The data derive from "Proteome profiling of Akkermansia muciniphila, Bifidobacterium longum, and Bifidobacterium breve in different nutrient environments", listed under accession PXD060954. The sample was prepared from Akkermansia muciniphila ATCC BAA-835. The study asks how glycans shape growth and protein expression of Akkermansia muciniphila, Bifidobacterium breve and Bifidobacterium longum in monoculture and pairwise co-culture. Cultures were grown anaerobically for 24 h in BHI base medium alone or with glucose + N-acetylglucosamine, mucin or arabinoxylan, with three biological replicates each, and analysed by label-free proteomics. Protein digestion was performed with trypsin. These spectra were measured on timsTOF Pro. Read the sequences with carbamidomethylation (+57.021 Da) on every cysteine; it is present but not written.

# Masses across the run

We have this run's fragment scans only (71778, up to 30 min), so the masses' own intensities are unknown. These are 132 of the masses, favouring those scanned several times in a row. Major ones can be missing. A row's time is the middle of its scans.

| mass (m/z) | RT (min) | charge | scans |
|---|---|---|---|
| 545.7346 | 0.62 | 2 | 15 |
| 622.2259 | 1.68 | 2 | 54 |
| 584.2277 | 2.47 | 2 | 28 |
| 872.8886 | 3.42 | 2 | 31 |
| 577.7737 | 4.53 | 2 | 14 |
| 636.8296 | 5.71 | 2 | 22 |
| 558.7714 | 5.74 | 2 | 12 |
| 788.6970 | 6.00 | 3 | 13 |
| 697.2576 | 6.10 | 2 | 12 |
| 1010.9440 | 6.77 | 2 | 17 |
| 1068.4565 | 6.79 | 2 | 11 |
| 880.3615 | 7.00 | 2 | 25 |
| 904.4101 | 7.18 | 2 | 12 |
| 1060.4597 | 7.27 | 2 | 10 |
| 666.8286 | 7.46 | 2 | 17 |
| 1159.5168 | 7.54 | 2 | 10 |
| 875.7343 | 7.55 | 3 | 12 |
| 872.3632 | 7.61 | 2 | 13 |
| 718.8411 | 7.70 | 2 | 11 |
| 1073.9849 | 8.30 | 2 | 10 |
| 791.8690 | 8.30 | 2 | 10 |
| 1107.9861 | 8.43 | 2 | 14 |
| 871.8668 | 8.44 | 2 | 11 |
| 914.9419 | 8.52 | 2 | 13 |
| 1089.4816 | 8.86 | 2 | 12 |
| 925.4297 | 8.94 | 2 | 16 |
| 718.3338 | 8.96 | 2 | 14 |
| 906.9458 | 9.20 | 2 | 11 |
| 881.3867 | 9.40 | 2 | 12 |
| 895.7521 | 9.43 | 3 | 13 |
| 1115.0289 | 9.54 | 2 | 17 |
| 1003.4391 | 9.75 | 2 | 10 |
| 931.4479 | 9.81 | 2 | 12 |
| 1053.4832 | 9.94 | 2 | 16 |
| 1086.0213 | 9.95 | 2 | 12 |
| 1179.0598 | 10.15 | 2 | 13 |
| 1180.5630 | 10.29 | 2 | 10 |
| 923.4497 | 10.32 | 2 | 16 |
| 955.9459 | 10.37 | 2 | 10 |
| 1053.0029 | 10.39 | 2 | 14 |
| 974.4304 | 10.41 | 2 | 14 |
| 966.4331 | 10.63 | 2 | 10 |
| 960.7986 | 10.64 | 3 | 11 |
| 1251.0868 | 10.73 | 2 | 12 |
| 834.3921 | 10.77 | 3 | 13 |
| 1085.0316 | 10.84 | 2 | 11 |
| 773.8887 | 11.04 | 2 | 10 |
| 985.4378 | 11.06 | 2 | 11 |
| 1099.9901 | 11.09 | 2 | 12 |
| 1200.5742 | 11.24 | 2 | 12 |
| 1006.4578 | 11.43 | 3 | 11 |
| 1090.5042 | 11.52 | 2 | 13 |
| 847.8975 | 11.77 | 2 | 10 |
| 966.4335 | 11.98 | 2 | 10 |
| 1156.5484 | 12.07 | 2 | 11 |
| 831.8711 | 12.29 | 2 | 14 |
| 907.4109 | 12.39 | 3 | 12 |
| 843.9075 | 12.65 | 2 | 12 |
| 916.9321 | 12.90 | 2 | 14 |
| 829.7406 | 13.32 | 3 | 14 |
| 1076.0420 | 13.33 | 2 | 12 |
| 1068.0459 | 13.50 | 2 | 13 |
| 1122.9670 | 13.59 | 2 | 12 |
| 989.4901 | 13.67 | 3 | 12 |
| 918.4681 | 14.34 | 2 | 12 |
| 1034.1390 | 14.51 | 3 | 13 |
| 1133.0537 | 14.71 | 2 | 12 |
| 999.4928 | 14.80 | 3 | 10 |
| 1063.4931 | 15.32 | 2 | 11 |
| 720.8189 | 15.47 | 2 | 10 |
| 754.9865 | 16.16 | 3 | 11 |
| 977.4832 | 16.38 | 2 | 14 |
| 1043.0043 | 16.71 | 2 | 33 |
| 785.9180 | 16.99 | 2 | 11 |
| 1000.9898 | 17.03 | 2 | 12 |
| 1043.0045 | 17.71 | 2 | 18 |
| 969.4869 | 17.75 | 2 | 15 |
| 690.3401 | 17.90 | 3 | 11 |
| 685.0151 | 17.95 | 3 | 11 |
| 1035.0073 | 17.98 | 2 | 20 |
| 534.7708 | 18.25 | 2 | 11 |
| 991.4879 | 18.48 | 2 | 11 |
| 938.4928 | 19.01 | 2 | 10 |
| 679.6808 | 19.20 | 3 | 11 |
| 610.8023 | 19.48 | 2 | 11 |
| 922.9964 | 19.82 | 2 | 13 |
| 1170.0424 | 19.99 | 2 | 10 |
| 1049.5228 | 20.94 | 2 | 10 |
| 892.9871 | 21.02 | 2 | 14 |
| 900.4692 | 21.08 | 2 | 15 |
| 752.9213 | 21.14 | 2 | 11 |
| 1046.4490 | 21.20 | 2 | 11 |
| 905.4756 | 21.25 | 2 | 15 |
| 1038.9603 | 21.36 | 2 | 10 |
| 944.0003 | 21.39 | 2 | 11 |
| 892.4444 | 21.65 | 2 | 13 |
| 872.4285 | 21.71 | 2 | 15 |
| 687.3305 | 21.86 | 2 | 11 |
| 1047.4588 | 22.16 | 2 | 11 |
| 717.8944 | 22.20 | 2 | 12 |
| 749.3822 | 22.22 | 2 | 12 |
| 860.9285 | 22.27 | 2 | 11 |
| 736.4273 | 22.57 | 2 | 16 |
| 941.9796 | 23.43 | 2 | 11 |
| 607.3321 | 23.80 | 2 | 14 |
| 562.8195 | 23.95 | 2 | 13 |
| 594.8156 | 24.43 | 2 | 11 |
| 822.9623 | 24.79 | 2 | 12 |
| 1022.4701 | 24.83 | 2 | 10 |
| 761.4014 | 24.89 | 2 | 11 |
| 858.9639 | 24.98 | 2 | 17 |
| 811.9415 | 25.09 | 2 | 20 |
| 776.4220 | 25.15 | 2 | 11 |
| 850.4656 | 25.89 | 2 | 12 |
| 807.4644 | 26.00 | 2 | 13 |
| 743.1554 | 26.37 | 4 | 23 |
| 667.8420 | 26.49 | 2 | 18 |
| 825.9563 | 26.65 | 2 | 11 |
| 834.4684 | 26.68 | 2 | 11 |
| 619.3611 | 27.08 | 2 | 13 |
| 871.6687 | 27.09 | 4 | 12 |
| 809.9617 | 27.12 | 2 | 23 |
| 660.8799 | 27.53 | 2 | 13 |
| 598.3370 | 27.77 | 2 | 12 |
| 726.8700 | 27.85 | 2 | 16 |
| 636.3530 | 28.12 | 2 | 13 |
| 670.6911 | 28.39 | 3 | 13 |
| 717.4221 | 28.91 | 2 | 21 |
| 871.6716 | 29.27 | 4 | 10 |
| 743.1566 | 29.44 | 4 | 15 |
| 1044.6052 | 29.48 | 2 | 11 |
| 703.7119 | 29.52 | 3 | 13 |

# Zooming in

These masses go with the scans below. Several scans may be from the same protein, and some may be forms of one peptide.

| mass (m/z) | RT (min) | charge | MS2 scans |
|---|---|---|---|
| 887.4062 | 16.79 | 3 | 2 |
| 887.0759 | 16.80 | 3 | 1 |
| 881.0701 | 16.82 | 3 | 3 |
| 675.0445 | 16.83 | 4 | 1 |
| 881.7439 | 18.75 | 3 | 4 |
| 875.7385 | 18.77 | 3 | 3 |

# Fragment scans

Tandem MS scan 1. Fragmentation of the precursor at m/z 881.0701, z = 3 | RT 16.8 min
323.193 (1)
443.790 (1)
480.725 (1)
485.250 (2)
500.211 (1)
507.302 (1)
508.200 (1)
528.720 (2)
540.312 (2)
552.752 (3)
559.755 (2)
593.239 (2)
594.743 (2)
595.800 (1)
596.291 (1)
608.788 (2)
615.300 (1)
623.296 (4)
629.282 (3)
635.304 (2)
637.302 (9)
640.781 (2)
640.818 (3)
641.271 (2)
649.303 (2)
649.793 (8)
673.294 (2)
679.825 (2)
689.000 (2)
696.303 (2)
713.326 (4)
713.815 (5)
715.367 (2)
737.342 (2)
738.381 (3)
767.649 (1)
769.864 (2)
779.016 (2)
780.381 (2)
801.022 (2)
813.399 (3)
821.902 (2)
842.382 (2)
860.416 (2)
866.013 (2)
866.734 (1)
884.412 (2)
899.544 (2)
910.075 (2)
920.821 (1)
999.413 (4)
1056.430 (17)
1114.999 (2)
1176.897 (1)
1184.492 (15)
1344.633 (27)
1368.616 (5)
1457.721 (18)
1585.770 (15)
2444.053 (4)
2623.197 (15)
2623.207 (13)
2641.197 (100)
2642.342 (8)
Candidates:
1) VVAQHNYM[Oxidation]SGLGALQGDTSND[Dehydrated]YFR 25%
2) VVAQHNYM[Oxidation]SGLGALQGDT[Dehydrated]SNDYFR 5%
3) VVAQHNYM[Oxidation]SGLGALQGDTS[Dehydrated]NDYFR 5%
The site of the modification is ambiguous.
Fragment ions, taking the likeliest candidate: y3 485.250; y5 696.303; y8 999.413; y8++ 500.211; y9 1056.430; y9++ 528.720; y10 1184.492; y12 1368.616; y13++ 713.326; y14++ 769.864; b11++ 608.788; b12++ 637.302; b13 1344.633; b14 1457.721; b15 1585.770; b16++ 821.902; y11-NH3++ 640.781; b16-NH3++ 813.399; precursor 2641.197

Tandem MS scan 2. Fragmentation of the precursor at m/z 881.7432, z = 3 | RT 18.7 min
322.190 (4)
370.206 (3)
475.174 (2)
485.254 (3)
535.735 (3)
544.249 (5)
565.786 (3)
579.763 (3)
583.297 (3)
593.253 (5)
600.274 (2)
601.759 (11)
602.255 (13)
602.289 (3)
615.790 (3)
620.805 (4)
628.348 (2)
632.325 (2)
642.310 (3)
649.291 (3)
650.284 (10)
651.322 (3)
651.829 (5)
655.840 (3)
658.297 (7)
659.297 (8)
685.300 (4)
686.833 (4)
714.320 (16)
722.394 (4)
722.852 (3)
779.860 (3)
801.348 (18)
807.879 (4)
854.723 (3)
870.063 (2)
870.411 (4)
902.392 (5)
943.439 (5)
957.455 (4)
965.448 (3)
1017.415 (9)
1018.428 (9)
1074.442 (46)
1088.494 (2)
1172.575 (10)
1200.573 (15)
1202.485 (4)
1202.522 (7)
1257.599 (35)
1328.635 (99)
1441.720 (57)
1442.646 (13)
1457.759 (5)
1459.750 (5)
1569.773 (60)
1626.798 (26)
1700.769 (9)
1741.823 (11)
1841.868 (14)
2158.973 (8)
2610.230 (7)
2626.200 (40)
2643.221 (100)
Candidates:
1) VVAQHNYMSGLGALQGDTSNDYFR 99%
Fragment ions: y2 322.190; y3 485.254; y4 600.274; y5 714.320; y6 801.348; y7 902.392; y8 1017.415; y9 1074.442; y10 1202.485; y10++ 601.759; y11++ 658.297; y16 1700.769; b8 943.439; b10++ 544.249; b11 1200.573; b12 1257.599; b13 1328.635; b14 1441.720; b15 1569.773; b16 1626.798; b17 1741.823; b19++ 965.448; b21 2158.973; y11-H2O++ 649.291; y12-NH3++ 685.300; b10-NH3++ 535.735; a11 1172.575; precursor 2643.221; internal GALQ 370.206; y10++ 13C 602.255

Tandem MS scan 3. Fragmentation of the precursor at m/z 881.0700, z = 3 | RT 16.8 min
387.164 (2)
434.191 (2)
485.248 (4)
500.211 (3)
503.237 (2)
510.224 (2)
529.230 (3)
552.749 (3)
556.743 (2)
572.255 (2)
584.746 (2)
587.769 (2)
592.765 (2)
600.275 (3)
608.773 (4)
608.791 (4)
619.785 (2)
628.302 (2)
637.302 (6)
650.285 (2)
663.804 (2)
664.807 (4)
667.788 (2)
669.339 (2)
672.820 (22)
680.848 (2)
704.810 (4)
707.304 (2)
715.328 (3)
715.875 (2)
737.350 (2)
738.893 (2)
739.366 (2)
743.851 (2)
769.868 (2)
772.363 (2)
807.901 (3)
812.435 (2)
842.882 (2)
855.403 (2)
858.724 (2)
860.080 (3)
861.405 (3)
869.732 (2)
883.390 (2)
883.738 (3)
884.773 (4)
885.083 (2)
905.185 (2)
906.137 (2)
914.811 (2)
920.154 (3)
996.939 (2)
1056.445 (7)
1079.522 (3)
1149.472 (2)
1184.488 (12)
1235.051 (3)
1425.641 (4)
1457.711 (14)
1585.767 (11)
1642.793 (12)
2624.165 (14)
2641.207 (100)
Candidates:
1) VVAQHNYM[Oxidation]SGLGALQGDT[Dehydrated]SNDYFR 15%
2) VVAQHNYM[Oxidation]SGLGALQGDTS[Dehydrated]NDYFR 10%
3) VVAQHNYM[Oxidation]SGLGALQGD[Dehydrated]TSNDYFR 10%
The site of the modification is ambiguous.
Fragment ions, taking the likeliest candidate: y3 485.248; y4 600.275; y8++ 500.211; y9 1056.445; y10 1184.488; y13 1425.641; y14++ 769.868; y18++ 996.939; b11++ 608.791; b12++ 637.302; b13++ 672.820; b14 1457.711; b15 1585.767; b16 1642.793; y13-NH3++ 704.810; b12-H2O++ 628.302; precursor 2641.207

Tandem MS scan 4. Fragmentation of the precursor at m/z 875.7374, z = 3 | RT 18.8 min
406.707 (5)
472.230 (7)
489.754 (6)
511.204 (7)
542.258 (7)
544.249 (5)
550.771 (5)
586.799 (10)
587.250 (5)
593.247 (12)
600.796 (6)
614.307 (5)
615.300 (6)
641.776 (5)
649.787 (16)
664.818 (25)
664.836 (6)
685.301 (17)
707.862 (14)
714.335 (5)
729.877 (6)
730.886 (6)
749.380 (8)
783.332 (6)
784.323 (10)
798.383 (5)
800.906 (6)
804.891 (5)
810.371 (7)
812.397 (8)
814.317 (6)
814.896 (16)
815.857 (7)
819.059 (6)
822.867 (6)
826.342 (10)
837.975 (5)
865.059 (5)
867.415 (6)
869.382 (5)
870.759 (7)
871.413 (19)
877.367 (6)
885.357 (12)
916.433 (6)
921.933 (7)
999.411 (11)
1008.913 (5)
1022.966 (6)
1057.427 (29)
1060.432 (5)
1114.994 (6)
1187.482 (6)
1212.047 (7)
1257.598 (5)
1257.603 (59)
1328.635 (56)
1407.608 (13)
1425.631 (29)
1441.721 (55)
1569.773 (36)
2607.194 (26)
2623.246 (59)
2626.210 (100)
Candidates:
1) VVAQHNYMSGLGALQGDTS[Dehydrated]NDYFR 35%
2) VVAQHNYMSGLGALQGDTSND[Dehydrated]YFR 25%
3) VVAQHNYMSGLGALQGDT[Dehydrated]SNDYFR 25%
The site of the modification is ambiguous.
Fragment ions, taking the likeliest candidate: y6 783.332; y8 999.411; y13 1425.631; y15++ 798.383; b7 812.397; b7++ 406.707; b8++ 472.230; b10++ 544.249; b11++ 600.796; b12 1257.603; b13 1328.635; b13++ 664.818; b14 1441.721; b15 1569.773; b17++ 871.413; b18++ 921.933; y13-H2O 1407.608; b16-H2O++ 804.891

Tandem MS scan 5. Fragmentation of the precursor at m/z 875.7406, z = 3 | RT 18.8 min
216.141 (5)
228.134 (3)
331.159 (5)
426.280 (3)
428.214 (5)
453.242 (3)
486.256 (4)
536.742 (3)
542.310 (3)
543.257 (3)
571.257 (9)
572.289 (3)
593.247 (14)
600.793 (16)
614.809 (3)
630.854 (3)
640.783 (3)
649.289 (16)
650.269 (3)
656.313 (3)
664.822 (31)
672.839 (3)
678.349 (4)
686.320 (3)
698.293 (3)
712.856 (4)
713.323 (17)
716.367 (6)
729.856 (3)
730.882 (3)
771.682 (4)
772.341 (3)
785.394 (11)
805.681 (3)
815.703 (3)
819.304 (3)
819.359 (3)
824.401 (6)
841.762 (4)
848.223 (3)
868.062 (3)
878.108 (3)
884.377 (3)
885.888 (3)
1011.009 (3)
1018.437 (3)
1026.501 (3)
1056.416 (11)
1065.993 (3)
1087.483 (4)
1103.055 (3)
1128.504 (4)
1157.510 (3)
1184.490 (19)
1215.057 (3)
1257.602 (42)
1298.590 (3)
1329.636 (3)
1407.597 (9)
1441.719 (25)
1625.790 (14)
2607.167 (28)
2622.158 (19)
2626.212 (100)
Candidates:
1) VVAQHNYMSGLGALQGDT[Dehydrated]SNDYFR 15%
2) VVAQHNYMSGLGALQGDTS[Dehydrated]NDYFR 10%
3) VVAQHNYMSGLGALQGDTSND[Dehydrated]YFR 10%
The site of the modification is ambiguous.
Fragment ions, taking the likeliest candidate: y7 884.377; y10 1184.490; y11++ 649.289; y13++ 713.323; b10 1087.483; b11++ 600.793; b12 1257.602; b13++ 664.822; b14 1441.719; b15++ 785.394; y11-NH3++ 640.783; b13-NH3++ 656.313; b14-NH3++ 712.856; internal GLG 228.134

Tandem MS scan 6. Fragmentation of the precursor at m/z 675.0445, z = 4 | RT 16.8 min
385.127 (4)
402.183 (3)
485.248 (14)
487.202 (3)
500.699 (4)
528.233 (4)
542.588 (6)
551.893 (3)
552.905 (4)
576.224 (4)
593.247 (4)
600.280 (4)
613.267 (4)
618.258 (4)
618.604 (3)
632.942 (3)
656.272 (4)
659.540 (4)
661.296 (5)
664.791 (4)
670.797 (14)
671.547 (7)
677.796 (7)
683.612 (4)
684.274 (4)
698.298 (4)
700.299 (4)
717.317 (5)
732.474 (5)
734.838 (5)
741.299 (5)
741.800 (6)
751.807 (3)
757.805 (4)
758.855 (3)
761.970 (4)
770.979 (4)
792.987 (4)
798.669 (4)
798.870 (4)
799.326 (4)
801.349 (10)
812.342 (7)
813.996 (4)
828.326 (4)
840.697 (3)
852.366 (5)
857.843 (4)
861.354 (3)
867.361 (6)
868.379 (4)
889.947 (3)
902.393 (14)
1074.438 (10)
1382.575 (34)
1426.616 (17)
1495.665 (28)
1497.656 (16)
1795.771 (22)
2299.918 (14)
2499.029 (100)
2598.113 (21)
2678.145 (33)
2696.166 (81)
Candidates: none found

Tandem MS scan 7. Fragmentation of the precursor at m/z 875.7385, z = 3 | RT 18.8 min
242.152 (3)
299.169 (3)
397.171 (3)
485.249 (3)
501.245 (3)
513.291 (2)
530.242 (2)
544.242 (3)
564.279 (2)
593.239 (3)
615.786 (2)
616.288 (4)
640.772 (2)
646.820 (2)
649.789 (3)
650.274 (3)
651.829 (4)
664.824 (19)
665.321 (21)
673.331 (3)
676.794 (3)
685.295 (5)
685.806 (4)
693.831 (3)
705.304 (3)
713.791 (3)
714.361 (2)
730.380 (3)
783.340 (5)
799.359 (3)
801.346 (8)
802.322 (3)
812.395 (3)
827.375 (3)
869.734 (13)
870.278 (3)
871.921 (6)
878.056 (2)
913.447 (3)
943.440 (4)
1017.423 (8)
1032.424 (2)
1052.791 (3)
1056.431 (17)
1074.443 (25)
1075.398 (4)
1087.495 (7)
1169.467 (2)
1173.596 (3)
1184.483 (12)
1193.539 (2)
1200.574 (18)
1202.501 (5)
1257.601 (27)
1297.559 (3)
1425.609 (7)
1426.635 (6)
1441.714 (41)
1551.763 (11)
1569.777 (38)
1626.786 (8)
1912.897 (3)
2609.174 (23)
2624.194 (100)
Candidates: no confident match

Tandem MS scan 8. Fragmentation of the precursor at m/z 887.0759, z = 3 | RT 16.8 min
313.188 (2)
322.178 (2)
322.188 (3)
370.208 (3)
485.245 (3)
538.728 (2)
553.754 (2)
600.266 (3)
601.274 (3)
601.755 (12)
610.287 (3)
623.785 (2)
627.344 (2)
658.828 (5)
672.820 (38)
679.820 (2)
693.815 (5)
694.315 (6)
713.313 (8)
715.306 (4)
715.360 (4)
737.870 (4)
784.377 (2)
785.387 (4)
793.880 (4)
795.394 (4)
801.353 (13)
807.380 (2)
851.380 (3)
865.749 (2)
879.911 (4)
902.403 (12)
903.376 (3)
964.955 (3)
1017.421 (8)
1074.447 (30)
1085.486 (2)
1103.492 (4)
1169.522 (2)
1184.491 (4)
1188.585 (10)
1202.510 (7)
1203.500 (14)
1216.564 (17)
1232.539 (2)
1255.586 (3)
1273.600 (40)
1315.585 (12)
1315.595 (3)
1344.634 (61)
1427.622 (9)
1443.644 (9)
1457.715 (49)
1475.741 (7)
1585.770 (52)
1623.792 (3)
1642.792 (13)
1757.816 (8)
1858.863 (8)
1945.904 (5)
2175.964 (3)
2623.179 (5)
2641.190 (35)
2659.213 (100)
Against scan 2, the neutral mass is about 16.00 Da heavier. Shared peaks include that scan's y3, y4, y6, y7, y8, y9, y10 and y10++. Shifted by that mass: scan 2's b11 to 1216.564, b12 to 1273.600, b13 to 1344.634, b14 to 1457.715, b15 to 1585.770.
Candidates:
1) VVAQHNYM[Oxidation]SGLGALQGDTSNDYFR 99%
Fragment ions: y2 322.188; y3 485.245; y4 600.266; y6 801.353; y7 902.403; y8 1017.421; y9 1074.447; y10 1202.510; y10++ 601.755; y11 1315.595; y12++ 693.815; y13 1443.644; y15++ 807.380; b10 1103.492; b11 1216.564; b12 1273.600; b13 1344.634; b13++ 672.820; b14 1457.715; b15 1585.770; b16 1642.792; b17 1757.816; b18 1858.863; b19 1945.904; b22++ 1169.522; y10-H2O 1184.491; y13-H2O++ 713.313; b10-H2O 1085.486; b12-H2O 1255.586; b15-H2O++ 784.377; b19-NH3++ 964.955; a11 1188.585; precursor-CH4SO+++ 865.749; precursor 2659.213; internal ALQ 313.188; internal GALQ 370.208; y12++ 13C 694.315

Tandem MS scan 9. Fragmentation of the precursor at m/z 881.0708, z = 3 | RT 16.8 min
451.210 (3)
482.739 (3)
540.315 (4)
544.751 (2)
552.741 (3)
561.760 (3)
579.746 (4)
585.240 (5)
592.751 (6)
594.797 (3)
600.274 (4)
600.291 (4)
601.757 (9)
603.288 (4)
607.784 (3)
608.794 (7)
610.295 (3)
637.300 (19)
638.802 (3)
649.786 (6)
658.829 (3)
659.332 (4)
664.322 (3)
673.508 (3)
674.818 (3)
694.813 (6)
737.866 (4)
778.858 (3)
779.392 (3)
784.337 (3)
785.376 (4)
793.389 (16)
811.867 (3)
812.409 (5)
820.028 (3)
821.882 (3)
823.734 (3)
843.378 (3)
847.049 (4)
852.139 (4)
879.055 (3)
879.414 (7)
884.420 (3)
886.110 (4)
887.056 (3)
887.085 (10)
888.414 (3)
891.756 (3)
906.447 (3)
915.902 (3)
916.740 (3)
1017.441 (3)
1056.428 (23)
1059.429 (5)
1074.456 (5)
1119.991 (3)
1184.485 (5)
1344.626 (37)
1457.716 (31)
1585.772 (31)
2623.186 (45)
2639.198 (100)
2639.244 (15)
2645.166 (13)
Candidates:
1) VVAQHNYM[Oxidation]SGLGALQGDT[Dehydrated]SNDYFR 20%
2) VVAQHNYM[Oxidation]SGLGALQGDTS[Dehydrated]NDYFR 15%
The site of the modification is ambiguous.
Fragment ions, taking the likeliest candidate: y4 600.274; y9 1056.428; y10 1184.485; y10++ 592.751; b7 812.409; b11++ 608.794; b12++ 637.300; b13 1344.626; b14 1457.716; b15 1585.772; b15++ 793.389; b17++ 879.414

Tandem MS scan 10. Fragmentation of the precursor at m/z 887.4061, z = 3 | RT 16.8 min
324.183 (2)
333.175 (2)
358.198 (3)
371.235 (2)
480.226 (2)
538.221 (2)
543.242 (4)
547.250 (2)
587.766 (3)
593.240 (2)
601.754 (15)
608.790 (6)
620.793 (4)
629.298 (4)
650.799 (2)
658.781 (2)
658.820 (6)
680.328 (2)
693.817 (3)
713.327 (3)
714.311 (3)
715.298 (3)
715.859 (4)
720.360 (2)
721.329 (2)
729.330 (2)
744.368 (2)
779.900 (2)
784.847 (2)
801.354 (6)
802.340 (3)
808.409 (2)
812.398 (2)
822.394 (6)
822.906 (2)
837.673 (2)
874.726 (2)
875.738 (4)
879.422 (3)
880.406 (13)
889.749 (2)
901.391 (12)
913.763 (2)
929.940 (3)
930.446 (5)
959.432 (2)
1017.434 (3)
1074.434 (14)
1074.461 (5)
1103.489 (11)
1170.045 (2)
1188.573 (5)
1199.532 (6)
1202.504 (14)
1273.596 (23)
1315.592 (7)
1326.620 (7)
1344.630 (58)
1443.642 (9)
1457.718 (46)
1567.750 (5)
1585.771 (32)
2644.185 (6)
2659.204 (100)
Candidates:
1) VVAQHNYM[Oxidation]SGLGALQGDTSNDYFR via the M+1 peak 99%
Fragment ions: y5 714.311; y6 801.354; y8 1017.434; y9 1074.461; y10 1202.504; y10++ 601.754; y11 1315.592; y12++ 693.817; y13 1443.642; b7 812.398; b8 959.432; b8++ 480.226; b10 1103.489; b11++ 608.790; b12 1273.596; b13 1344.630; b14 1457.718; b15 1585.771; b17++ 879.422; b18++ 929.940; y10-NH3++ 593.240; y13-H2O++ 713.327; b10-H2O++ 543.242; b11-NH3 1199.532; b13-H2O 1326.620; b14-H2O++ 720.360; b15-H2O 1567.750; precursor 2659.204; b18++ 13C 930.446

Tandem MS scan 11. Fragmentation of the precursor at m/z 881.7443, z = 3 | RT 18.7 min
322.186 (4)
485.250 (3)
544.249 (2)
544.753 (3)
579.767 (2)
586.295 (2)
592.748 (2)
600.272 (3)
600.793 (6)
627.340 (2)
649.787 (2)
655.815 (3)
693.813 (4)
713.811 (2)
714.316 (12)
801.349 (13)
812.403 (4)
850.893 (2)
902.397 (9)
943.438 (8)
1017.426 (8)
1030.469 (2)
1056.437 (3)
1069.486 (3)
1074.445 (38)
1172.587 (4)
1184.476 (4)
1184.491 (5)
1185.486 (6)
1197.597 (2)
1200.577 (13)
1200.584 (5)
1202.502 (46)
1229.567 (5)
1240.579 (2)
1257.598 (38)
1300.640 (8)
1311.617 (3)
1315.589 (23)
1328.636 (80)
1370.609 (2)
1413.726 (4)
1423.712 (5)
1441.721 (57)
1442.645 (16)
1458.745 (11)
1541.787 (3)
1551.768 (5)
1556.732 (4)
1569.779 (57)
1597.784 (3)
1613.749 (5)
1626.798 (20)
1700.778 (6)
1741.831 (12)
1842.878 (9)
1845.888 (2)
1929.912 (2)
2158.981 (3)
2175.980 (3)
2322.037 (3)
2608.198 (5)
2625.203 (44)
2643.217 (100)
The same precursor as scan 2 and at about the same time. Recurring here: scan 2's y4, y5, y6, y7, y8, y9, y10 and y16.
Candidates:
1) VVAQHNYMSGLGALQGDTSNDYFR 99%
Fragment ions: y2 322.186; y3 485.250; y4 600.272; y5 714.316; y6 801.349; y7 902.397; y8 1017.426; y9 1074.445; y10 1202.502; y11 1315.589; y12++ 693.813; y14 1556.732; y15 1613.749; y16 1700.778; y16++ 850.893; b7 812.403; b8 943.438; b9 1030.469; b10++ 544.249; b11 1200.584; b11++ 600.793; b12 1257.598; b13 1328.636; b14 1441.721; b15 1569.779; b16 1626.798; b17 1741.831; b18 1842.878; b19 1929.912; b21 2158.981; b22 2322.037; y9-H2O 1056.437; y10-H2O 1184.491; y10-NH3 1185.486; y10-H2O++ 592.748; y11-NH3++ 649.787; y13-NH3++ 713.811; b10-H2O 1069.486; b12-NH3 1240.579; b13-NH3 1311.617; b13-H2O++ 655.815; b14-H2O 1423.712; b15-H2O 1551.768; a11 1172.587; a13 1300.640; a14 1413.726; a15 1541.787; precursor 2643.217; b10++ 13C 544.753

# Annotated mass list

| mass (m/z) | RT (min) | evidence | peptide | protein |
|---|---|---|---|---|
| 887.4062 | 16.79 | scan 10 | VVAQHNYM[Oxidation]SGLGALQGDTSNDYFR via the M+1 peak | Prepilin-type N-terminal cleavage/methylation domain-containing protein (B2UNC1) |
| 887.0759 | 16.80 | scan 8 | VVAQHNYM[Oxidation]SGLGALQGDTSNDYFR | Prepilin-type N-terminal cleavage/methylation domain-containing protein (B2UNC1) |
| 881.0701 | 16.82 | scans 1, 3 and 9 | VVAQHNYM[Oxidation]SGLGALQGDTSND[Dehydrated]YFR (only a guess) | Prepilin-type N-terminal cleavage/methylation domain-containing protein (B2UNC1), if the peptide is right |
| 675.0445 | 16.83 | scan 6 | unassigned | - |
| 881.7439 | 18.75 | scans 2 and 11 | VVAQHNYMSGLGALQGDTSNDYFR | Prepilin-type N-terminal cleavage/methylation domain-containing protein (B2UNC1) |
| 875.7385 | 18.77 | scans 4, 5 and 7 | VVAQHNYMSGLGALQGDTS[Dehydrated]NDYFR (site uncertain) | Prepilin-type N-terminal cleavage/methylation domain-containing protein (B2UNC1) |